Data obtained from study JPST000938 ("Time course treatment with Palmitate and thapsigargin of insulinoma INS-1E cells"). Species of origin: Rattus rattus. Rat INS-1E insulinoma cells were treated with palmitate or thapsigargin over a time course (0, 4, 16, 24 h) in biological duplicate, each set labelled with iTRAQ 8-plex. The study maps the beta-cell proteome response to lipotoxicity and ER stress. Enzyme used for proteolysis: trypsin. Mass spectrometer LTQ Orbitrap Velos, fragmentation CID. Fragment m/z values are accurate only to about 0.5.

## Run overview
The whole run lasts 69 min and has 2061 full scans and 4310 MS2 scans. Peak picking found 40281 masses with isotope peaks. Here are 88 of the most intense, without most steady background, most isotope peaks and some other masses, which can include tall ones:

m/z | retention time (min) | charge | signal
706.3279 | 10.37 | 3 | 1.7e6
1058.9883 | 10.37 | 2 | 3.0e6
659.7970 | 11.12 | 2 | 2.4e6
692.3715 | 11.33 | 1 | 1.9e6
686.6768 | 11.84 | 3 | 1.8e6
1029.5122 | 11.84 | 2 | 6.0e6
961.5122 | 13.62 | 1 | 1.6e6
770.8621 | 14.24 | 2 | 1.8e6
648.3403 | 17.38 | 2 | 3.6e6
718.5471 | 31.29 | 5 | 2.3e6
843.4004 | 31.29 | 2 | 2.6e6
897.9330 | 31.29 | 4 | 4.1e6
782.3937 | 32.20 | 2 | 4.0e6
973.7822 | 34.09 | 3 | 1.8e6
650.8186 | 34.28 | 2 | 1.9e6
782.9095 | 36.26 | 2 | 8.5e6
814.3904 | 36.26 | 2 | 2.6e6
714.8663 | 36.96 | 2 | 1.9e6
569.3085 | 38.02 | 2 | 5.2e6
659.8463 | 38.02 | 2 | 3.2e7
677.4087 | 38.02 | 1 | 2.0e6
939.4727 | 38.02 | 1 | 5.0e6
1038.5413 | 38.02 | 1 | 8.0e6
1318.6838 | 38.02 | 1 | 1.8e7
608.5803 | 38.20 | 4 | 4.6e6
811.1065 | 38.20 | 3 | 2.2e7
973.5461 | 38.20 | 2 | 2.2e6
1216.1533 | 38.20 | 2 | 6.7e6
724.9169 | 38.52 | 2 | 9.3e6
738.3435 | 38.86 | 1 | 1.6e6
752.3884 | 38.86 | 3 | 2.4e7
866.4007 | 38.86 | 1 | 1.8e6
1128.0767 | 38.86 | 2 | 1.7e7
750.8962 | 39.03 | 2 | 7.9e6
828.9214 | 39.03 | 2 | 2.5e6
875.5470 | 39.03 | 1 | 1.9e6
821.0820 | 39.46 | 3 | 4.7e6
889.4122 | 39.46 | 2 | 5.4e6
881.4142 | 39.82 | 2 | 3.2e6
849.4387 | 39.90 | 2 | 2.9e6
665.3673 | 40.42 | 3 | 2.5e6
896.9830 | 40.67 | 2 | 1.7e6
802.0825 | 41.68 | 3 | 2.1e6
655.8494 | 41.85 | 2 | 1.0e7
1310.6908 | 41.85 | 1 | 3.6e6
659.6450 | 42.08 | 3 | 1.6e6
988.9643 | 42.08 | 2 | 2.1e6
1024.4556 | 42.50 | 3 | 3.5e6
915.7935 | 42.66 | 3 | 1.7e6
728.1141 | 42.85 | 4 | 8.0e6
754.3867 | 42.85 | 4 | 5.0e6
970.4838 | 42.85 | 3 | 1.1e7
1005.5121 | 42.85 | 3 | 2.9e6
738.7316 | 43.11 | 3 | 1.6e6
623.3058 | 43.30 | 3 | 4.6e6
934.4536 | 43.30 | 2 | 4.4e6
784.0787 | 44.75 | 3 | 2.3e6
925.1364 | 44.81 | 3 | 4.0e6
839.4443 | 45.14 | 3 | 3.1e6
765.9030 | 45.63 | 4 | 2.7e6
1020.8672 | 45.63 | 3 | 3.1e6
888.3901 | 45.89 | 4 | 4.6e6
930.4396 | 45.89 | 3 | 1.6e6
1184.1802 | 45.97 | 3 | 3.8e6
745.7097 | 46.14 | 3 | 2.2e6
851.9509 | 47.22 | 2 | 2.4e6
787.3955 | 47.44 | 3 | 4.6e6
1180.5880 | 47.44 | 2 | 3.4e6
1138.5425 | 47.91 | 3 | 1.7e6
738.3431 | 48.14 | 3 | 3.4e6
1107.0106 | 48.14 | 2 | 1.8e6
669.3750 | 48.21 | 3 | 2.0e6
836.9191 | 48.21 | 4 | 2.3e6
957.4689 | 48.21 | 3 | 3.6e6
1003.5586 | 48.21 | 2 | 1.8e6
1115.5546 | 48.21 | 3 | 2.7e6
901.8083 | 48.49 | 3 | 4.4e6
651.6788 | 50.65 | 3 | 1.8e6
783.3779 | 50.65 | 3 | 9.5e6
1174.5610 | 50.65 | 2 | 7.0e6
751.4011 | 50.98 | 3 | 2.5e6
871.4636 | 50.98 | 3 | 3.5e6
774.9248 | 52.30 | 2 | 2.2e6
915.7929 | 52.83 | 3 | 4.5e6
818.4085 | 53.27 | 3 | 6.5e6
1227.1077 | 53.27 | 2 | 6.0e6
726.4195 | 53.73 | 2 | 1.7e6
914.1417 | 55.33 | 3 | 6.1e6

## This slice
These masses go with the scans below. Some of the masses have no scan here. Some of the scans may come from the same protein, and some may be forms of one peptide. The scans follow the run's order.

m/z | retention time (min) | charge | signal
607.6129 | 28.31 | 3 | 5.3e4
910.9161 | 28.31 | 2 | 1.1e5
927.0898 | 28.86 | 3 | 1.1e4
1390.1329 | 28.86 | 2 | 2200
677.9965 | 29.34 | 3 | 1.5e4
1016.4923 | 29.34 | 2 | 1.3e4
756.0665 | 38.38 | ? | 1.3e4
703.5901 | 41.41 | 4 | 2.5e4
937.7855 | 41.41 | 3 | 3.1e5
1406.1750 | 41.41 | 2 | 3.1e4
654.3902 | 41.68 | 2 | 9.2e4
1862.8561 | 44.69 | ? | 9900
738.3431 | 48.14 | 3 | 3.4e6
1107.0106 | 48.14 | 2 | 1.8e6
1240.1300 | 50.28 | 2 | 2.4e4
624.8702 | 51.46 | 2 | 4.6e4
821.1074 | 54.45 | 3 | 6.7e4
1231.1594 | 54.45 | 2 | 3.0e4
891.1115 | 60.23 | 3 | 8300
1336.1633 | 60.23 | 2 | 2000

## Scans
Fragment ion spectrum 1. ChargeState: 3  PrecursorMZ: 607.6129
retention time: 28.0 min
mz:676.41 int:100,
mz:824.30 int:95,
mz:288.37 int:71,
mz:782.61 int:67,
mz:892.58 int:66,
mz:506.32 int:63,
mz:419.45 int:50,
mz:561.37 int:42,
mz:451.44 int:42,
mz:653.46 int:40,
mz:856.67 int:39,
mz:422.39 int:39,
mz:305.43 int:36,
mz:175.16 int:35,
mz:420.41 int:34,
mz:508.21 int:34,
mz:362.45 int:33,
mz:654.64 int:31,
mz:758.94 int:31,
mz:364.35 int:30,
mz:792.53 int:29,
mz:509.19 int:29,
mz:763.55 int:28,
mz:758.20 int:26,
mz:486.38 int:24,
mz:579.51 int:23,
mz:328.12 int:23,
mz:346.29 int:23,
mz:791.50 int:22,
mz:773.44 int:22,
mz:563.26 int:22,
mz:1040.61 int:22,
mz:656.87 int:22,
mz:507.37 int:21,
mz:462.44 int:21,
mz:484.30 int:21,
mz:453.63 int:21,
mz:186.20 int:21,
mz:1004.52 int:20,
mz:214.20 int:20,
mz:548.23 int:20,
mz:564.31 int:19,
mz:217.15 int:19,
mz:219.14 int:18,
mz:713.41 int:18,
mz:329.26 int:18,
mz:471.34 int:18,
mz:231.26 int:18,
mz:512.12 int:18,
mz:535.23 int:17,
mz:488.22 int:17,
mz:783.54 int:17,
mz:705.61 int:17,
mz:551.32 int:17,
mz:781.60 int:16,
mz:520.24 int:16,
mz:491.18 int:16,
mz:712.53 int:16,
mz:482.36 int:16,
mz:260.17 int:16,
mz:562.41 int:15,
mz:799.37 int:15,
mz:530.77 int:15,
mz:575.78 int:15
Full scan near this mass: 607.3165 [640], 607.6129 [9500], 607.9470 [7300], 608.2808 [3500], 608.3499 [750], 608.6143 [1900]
Top hit: (itraq8)-GGSFEM(ox)TDDDSAIR
Estimated probability: 0.99
Matched peaks: y1 = 175.16 | y2 = 288.37 | b1 = 362.45 | b2 = 419.45 | b3 = 506.32 | b3 13C = 507.37 | y9 2+ = 520.24 | y5 = 561.37 | y5 13C = 562.41 | b4 = 653.46 | y6 = 676.41 | b5 = 782.61 | b5 13C = 783.54 | y7 = 791.50 | b13 2+ = 824.30 | y8 = 892.58

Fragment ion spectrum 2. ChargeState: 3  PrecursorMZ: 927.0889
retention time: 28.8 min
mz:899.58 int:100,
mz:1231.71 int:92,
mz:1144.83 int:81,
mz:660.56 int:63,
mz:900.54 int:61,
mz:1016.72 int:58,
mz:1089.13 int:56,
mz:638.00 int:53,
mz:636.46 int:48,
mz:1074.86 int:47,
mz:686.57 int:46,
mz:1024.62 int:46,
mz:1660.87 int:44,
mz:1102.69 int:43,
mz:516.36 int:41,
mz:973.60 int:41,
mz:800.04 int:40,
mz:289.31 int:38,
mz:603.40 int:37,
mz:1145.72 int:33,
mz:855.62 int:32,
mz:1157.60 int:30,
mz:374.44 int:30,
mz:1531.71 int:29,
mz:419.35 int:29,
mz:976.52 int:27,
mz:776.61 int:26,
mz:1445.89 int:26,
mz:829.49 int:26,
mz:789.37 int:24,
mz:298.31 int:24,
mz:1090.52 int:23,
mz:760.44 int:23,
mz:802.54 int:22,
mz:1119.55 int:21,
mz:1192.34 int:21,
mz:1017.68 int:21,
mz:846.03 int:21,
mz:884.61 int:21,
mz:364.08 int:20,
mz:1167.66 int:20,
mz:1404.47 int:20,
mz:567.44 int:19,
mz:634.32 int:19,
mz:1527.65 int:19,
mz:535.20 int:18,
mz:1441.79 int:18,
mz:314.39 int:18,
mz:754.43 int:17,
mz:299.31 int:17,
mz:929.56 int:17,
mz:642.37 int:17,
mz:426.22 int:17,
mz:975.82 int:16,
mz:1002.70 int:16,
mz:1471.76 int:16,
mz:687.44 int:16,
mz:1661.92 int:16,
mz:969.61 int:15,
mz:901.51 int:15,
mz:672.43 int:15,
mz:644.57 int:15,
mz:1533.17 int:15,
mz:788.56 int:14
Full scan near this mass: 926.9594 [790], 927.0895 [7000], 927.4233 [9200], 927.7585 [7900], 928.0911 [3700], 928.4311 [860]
Top hit: (itraq8)-NGPLNESQEEEEDSEQGSNLNR
Estimated probability: 0.99
Matched peaks: y2 = 289.31 | b1 = 419.35 | y4 = 516.36 | y5 = 603.40 | y6-H2O = 642.37 | y6 = 660.56 | b4 = 686.57 | b4 13C = 687.44 | y7 = 788.56 | b6 = 929.56 | b7 = 1016.72 | b7 13C = 1017.68 | b17 2+ = 1089.13 | y10 = 1119.55 | b8 = 1144.83 | b8 13C = 1145.72 | b11 = 1531.71 | b12 = 1660.87 | b12 13C = 1661.92

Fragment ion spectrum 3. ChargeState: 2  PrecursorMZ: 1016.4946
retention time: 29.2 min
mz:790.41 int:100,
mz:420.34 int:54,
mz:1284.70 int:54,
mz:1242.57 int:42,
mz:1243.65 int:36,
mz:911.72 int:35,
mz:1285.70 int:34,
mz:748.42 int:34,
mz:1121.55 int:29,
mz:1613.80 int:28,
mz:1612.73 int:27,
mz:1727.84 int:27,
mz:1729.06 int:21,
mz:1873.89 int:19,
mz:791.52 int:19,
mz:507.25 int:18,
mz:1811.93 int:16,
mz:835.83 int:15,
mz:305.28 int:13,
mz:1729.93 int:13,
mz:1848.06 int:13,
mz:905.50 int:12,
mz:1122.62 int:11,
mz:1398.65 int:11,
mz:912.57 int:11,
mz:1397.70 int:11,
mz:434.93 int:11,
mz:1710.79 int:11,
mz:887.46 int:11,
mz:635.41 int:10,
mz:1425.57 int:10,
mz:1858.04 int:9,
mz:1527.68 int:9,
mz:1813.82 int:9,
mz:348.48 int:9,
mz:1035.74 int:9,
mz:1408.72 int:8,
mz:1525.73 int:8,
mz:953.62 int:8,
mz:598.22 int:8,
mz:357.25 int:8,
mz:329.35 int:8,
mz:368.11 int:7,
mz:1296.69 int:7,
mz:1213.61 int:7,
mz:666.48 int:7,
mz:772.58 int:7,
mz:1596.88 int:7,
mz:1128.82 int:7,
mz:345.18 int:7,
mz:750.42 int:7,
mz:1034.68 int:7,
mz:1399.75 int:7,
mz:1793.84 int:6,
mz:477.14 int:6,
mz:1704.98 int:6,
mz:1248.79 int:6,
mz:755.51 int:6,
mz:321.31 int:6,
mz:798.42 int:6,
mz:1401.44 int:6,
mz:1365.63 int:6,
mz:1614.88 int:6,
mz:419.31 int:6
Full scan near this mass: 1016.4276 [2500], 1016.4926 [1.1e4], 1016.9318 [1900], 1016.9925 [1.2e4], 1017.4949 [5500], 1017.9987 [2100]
Top hit: (itraq8)-DSQIYSEDTGGTEAVR
Estimated probability: 0.99
Matched peaks: y3 = 345.18 | b1 = 420.34 | b2 = 507.25 | b3 = 635.41 | b4 = 748.42 | y8 = 790.41 | y8 13C = 791.52 | y9-H2O = 887.46 | y9 = 905.50 | y10 = 1034.68 | y11 = 1121.55 | y11 13C = 1122.62 | b8 = 1242.57 | b8 13C = 1243.65 | y12 = 1284.70 | y12 13C = 1285.70 | y13 = 1397.70 | y13 13C = 1398.65 | y14 = 1525.73 | y15 = 1612.73 | y15 13C = 1613.80 | b15 = 1858.04

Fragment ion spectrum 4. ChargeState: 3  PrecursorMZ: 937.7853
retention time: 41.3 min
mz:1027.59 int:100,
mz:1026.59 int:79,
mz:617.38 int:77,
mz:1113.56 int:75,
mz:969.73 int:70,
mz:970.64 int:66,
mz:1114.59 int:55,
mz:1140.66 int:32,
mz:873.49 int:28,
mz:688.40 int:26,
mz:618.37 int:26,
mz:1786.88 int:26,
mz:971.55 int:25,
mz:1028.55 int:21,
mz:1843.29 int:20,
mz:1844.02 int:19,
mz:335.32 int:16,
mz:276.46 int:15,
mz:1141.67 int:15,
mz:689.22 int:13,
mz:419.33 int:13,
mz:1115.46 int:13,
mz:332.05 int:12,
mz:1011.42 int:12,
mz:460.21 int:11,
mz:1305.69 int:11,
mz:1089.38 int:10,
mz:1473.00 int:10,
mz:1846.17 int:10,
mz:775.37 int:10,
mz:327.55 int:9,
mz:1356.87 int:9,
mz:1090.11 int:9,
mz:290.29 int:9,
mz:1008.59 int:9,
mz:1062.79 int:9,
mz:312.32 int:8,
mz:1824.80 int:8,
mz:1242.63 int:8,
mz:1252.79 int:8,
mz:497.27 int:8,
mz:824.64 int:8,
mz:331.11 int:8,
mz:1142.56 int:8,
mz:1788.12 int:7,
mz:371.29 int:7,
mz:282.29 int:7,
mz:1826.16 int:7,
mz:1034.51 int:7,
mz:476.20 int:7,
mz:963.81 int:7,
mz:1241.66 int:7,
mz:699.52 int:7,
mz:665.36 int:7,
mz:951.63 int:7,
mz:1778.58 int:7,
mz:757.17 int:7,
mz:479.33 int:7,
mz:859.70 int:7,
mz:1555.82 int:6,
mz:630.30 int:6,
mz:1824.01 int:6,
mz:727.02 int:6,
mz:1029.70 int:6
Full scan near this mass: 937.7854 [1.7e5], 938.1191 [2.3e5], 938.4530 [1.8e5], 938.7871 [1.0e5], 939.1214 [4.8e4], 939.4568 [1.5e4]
Top hit: (itraq8)-NVM(ox)SAFGLTDDQVSGPPSAPTEDR
Estimated probability: 0.99
Matched peaks: y2 = 290.29 | b1 or y3 = 419.33 | y5 = 617.38 | y5 13C = 618.37 | b3 = 665.36 | y6 = 688.40 | y6 13C = 689.22 | y7 = 775.37 | y9-H2O = 951.63 | y9 = 969.73 | y10-H2O = 1008.59 | y10 = 1026.59 | b7 = 1027.59 | b7 13C = 1028.55 | b18 2+ = 1062.79 | b19-H2O 2+ = 1089.38 | y11 = 1113.56 | y11 13C = 1114.59 | b8 = 1140.66 | b8 13C = 1141.67 | b9 = 1241.66 | b22-H2O 2+ = 1252.79 | b10 = 1356.87 | y18-H2O = 1824.01

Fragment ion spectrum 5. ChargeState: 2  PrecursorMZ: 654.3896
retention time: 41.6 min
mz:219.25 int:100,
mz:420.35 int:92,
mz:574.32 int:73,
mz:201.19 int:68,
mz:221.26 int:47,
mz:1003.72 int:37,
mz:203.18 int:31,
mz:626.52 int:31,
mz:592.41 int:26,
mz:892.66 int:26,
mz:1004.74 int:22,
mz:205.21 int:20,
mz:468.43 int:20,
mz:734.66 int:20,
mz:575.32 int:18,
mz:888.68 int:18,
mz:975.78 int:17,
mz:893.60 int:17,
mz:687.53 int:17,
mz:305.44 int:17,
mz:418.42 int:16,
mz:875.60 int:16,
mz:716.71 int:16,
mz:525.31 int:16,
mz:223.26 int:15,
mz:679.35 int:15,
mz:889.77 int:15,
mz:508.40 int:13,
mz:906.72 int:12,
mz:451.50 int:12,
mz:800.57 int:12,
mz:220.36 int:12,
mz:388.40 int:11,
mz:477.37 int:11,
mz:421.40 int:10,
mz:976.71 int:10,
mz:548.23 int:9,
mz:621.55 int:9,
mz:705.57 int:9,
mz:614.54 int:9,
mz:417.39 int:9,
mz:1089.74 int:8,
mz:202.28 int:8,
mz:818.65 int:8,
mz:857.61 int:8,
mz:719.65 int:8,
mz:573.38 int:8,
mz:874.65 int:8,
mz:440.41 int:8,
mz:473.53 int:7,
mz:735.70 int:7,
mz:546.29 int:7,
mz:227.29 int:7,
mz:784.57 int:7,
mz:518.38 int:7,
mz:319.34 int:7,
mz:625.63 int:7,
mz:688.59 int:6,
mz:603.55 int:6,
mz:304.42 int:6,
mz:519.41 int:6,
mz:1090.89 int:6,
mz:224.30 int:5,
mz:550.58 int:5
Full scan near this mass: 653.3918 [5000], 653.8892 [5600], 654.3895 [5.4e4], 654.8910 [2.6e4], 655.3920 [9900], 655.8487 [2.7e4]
Top hit: (ac)-FNIRNIGK(itraq8)
Estimated probability: 0.90
Matched peaks: b3 = 417.39 | y1 = 451.50 | y2 = 508.40 | b4 = 573.38 | y3-H2O = 603.55 | y3 = 621.55 | b5 = 687.53 | b5 13C = 688.59 | b6 = 800.57 | b7 = 857.61 | y5-NH3 = 874.65

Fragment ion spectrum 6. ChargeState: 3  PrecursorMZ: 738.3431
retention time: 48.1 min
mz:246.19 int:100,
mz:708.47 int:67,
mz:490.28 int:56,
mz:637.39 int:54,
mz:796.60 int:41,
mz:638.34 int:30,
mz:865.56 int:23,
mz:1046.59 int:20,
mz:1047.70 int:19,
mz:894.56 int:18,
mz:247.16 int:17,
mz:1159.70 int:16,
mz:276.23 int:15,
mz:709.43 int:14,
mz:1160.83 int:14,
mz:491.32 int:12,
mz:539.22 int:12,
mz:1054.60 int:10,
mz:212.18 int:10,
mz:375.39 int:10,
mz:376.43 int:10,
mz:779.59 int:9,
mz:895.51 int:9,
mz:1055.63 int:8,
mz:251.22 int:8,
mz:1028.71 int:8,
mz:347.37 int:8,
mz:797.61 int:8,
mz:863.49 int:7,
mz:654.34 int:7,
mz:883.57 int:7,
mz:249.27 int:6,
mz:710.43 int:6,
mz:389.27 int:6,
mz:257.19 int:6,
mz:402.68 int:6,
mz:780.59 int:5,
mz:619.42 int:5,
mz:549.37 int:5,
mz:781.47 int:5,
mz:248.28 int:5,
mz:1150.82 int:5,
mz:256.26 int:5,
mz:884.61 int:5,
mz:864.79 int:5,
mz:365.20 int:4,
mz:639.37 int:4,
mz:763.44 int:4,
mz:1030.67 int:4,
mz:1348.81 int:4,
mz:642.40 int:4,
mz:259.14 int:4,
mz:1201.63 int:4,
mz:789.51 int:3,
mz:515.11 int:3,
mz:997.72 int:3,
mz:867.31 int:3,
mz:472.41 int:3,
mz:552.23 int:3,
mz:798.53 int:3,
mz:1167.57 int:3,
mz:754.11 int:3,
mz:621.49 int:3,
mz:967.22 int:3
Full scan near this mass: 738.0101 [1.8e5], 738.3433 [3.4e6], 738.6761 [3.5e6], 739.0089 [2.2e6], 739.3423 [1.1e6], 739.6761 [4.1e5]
Top hit: (itraq8)-AYDAASYLC(cam)DAAFDEAR
Estimated probability: 0.99
Matched peaks: y2 = 246.19 | y3 = 375.39 | b1 = 376.43 | y4-H2O = 472.41 | y4 = 490.28 | y4 13C = 491.32 | y5-H2O = 619.42 | y5 = 637.39 | b3 = 654.34 | y6 = 708.47 | y7 = 779.59 | b5 = 796.60 | b5 13C = 797.61 | b6-H2O = 865.56 | b6 = 883.57 | y8 = 894.56 | y8 13C = 895.51 | b7-H2O = 1028.71 | b7 = 1046.59 | y9 = 1054.60 | y9 13C = 1055.63 | b8 = 1159.70 | b8 13C = 1160.83 | y10 = 1167.57

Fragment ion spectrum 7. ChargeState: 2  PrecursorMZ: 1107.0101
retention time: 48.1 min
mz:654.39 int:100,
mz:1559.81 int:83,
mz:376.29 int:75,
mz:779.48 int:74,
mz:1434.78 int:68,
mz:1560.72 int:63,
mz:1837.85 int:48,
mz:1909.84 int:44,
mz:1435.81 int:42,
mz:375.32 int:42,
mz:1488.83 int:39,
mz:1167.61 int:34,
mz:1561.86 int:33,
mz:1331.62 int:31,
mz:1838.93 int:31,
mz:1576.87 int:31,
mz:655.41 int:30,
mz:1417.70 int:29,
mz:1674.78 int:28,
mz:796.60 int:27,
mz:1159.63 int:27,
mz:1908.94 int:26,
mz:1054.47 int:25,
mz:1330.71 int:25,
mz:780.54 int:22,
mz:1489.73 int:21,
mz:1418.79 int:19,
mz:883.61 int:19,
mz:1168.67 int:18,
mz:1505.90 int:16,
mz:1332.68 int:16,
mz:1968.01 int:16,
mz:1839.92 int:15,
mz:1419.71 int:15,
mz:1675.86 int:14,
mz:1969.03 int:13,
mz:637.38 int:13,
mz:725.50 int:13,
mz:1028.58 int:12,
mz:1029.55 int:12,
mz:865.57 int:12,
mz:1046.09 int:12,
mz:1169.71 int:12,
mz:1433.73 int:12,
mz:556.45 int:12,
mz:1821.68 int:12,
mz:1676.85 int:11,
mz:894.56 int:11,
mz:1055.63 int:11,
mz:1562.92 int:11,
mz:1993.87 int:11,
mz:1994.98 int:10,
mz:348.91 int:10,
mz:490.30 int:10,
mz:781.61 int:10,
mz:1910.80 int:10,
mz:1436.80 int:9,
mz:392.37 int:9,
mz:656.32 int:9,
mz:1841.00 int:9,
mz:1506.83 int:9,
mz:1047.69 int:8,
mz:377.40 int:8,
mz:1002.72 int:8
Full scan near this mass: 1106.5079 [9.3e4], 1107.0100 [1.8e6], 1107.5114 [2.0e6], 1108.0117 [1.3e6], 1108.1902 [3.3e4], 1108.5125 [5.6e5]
The same neutral mass as scan 6, at another charge and at about the same time. The peaks in common include that scan's b8, y3, y4, y5, y7, y8, y9 and y10.
Top hit: (itraq8)-AYDAASYLC(cam)DAAFDEAR
Estimated probability: 0.99
Matched peaks: y3 = 375.32 | b1 = 376.29 | b1 13C = 377.40 | y4 = 490.30 | y5 = 637.38 | b3 = 654.39 | b3 13C = 655.41 | b4 = 725.50 | y7 = 779.48 | y7 13C = 780.54 | b5 = 796.60 | b6-H2O = 865.57 | b6 = 883.61 | y8 = 894.56 | b7-H2O = 1028.58 | y9 = 1054.47 | y9 13C = 1055.63 | b8 = 1159.63 | y10 = 1167.61 | y10 13C = 1168.67 | y11 = 1330.71 | y12 = 1417.70 | y12 13C = 1418.79 | b10 = 1434.78 | b10 13C = 1435.81 | y13 = 1488.83 | y13 13C = 1489.73 | b11 = 1505.90 | b11 13C = 1506.83 | y14 = 1559.81 | y14 13C = 1560.72 | b12 = 1576.87 | y15 = 1674.78 | y15 13C = 1675.86 | y16 = 1837.85 | b15 = 1968.01 | b15 13C = 1969.03

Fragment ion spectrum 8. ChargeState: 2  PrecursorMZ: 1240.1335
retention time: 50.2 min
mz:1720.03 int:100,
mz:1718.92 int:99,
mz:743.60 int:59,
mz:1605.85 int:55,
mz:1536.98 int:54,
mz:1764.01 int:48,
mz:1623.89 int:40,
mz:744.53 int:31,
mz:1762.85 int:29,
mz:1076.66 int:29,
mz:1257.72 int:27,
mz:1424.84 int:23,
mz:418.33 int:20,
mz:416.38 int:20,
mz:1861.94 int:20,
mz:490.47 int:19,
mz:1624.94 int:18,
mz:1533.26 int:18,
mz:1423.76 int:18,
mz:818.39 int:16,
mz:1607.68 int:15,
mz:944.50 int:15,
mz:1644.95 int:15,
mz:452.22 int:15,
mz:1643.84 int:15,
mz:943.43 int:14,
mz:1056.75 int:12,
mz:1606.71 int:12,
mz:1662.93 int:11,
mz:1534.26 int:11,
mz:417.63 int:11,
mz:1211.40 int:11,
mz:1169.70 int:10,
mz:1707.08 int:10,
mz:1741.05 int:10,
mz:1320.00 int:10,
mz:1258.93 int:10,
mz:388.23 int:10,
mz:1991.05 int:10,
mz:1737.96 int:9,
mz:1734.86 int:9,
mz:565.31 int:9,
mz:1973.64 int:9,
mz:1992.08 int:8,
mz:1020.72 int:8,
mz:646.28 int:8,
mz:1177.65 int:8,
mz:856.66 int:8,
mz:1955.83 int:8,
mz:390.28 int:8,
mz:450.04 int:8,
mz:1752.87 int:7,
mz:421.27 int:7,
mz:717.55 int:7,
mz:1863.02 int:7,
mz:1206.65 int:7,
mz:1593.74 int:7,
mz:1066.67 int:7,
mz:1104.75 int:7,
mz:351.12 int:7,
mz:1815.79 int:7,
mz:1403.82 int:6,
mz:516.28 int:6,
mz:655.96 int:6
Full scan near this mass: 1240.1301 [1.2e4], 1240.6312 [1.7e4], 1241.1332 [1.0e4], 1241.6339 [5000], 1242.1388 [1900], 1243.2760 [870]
Top hit: (itraq8)-LAEVTEEEW(diox)LSIPEVGDAR
Estimated probability: 0.90
Matched peaks: a1 = 390.28 | b1 or y4 = 418.33 | y6 = 646.28 | b4 = 717.55 | y7 = 743.60 | y7 13C = 744.53 | y8 = 856.66 | y9 = 943.43 | y10 = 1056.75 | b7 = 1076.66 | a8 = 1177.65 | y11-NH3 = 1257.72 | y12 = 1403.82 | b9 = 1423.76 | b10 = 1536.98 | b11-H2O = 1605.85 | b11-H2O 13C = 1606.71 | b11 = 1623.89 | b11 13C = 1624.94 | y14-H2O = 1643.84 | y14-H2O 13C = 1644.95 | b12-H2O = 1718.92 | b12-H2O 13C = 1720.03 | y15 = 1762.85 | y16 = 1861.94 | y16 13C = 1863.02 | y17 = 1991.05 | y17 13C = 1992.08

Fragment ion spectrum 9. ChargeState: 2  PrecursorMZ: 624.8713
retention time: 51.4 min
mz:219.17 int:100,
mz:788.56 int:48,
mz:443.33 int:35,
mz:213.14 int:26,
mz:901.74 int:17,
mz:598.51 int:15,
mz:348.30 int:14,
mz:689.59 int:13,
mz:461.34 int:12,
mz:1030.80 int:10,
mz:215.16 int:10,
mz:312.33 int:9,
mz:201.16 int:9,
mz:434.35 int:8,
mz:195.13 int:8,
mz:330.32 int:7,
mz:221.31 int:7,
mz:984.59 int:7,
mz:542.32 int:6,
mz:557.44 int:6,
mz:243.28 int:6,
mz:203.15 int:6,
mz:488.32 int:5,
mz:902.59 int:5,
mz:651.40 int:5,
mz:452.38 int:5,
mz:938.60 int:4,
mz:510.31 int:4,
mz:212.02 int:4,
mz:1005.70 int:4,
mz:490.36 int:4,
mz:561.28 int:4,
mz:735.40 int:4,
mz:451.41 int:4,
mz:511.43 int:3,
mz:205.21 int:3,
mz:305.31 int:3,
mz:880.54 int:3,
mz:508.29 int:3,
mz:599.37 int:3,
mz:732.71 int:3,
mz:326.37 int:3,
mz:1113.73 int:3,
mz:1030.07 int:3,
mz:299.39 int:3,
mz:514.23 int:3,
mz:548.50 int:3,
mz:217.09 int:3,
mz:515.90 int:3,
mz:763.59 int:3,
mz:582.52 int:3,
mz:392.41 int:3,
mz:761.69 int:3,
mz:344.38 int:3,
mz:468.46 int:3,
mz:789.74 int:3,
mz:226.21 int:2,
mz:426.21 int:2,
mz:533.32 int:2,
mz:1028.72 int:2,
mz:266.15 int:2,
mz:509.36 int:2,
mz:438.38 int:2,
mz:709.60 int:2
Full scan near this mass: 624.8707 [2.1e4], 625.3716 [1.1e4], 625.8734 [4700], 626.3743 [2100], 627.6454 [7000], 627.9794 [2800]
Top hit: (itraq8)-EIAAVIETV
Estimated probability: 0.98
Matched peaks: y2-H2O = 201.16 | y2 = 219.17 | y3-H2O = 330.32 | y3 = 348.30 | b1 = 434.35 | y4-H2O = 443.33 | y4 = 461.34 | y5-H2O = 542.32 | b4 = 689.59 | b5 = 788.56 | b5 13C = 789.74 | b6 = 901.74 | b6 13C = 902.59 | b7 = 1030.80 | b8-H2O = 1113.73

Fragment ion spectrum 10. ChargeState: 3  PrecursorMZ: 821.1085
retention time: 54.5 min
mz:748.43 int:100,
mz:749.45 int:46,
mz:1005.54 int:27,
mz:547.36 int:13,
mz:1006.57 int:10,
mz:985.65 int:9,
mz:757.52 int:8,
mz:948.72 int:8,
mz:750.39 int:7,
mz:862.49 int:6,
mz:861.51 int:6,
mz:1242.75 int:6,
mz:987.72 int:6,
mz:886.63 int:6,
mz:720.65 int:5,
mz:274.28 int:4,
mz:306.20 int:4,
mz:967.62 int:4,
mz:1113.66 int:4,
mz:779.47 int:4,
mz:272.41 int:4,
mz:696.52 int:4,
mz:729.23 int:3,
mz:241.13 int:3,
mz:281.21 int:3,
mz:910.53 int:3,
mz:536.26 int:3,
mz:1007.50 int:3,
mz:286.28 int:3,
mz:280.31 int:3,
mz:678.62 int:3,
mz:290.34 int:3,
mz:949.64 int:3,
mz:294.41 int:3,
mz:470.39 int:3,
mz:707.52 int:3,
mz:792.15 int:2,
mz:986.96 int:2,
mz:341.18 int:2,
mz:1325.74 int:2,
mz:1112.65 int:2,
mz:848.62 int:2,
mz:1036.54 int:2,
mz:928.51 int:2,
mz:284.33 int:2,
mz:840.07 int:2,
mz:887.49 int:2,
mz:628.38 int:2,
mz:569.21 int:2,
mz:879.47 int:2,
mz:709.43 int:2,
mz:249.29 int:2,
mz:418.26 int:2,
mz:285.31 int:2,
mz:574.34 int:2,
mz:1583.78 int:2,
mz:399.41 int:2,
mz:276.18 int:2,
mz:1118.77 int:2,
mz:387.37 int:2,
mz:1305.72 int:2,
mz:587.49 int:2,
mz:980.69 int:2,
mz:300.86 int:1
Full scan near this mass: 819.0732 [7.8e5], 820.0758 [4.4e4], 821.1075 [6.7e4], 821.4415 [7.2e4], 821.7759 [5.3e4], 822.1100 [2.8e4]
Top hit: (itraq8)-ELPLEVQETLGSIPDDFVR
Estimated probability: 0.99
Matched peaks: y2 = 274.28 | y4 = 536.26 | b2 = 547.36 | y6 = 748.43 | y6 13C = 749.45 | b4 or b11 2+ = 757.52 | y14-H2O 2+ = 779.47 | b12-H2O 2+ = 792.15 | b13-H2O 2+ = 848.62 | y7 = 861.51 | b5 = 886.63 | b5 13C = 887.49 | b6-H2O = 967.62 | b6 = 985.65 | y9 = 1005.54 | y9 13C = 1006.57 | b7 = 1113.66 | b8 = 1242.75 | b9-H2O = 1325.74

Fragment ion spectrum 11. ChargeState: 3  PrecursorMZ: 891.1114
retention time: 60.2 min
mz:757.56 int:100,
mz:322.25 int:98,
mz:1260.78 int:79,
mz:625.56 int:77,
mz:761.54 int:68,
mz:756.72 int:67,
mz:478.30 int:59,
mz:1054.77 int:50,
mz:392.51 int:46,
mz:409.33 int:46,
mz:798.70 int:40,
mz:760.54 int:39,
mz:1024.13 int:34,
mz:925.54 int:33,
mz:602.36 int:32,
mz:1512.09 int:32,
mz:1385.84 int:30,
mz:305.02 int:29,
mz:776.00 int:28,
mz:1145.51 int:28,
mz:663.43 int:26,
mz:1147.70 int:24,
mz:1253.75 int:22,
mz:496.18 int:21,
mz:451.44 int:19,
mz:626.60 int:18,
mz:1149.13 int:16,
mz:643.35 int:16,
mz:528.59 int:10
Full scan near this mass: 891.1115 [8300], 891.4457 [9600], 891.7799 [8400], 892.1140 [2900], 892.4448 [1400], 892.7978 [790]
Top hit: (itraq8)-LNQSDEDFSAIDYLLFSSFR
Estimated probability: 0.90
Matched peaks: y2 = 322.25 | y3 = 409.33 | y4-H2O = 478.30 | y4 or b6 2+ = 496.18 | y5 = 643.35 | y9 = 1147.70 | b8 = 1253.75 | y10 = 1260.78

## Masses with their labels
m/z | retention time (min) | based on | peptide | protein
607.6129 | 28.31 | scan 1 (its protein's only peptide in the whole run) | (itraq8)-GGSFEM(ox)TDDDSAIR | Dhx30 (rests on one peptide)
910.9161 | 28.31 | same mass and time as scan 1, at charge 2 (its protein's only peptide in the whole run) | (itraq8)-GGSFEM(ox)TDDDSAIR | Dhx30 (rests on one peptide)
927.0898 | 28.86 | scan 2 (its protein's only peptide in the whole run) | (itraq8)-NGPLNESQEEEEDSEQGSNLNR | Taok3 (rests on one peptide)
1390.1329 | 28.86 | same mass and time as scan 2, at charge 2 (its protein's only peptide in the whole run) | (itraq8)-NGPLNESQEEEEDSEQGSNLNR | Taok3 (rests on one peptide)
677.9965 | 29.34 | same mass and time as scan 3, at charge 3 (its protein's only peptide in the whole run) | (itraq8)-DSQIYSEDTGGTEAVR | Gba2 (rests on one peptide)
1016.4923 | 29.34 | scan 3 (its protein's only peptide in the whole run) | (itraq8)-DSQIYSEDTGGTEAVR | Gba2 (rests on one peptide)
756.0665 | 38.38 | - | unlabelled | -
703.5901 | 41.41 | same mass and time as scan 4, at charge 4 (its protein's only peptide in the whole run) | (itraq8)-NVM(ox)SAFGLTDDQVSGPPSAPTEDR | Tfg (rests on one peptide)
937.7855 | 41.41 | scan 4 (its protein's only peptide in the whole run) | (itraq8)-NVM(ox)SAFGLTDDQVSGPPSAPTEDR | Tfg (rests on one peptide)
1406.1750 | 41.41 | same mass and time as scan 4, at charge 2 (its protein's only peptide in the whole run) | (itraq8)-NVM(ox)SAFGLTDDQVSGPPSAPTEDR | Tfg (rests on one peptide)
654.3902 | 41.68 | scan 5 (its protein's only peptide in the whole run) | (ac)-FNIRNIGK(itraq8) | Rps3a (rests on one peptide)
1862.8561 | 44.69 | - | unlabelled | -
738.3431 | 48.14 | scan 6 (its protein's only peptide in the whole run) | (itraq8)-AYDAASYLC(cam)DAAFDEAR | Tmpo (rests on one peptide)
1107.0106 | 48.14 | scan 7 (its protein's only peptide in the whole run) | (itraq8)-AYDAASYLC(cam)DAAFDEAR | Tmpo (rests on one peptide)
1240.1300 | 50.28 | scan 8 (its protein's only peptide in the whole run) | (itraq8)-LAEVTEEEW(diox)LSIPEVGDAR | Prpf6 (rests on one peptide)
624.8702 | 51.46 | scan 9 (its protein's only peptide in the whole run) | (itraq8)-EIAAVIETV | Commd6 (rests on one peptide)
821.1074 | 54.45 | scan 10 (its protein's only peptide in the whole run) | (itraq8)-ELPLEVQETLGSIPDDFVR | Ern1 (rests on one peptide)
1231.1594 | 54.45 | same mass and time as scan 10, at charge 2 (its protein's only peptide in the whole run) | (itraq8)-ELPLEVQETLGSIPDDFVR | Ern1 (rests on one peptide)
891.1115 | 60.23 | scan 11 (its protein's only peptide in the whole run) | (itraq8)-LNQSDEDFSAIDYLLFSSFR | Pacc1 (rests on one peptide)
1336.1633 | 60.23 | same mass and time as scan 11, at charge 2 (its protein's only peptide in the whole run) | (itraq8)-LNQSDEDFSAIDYLLFSSFR | Pacc1 (rests on one peptide)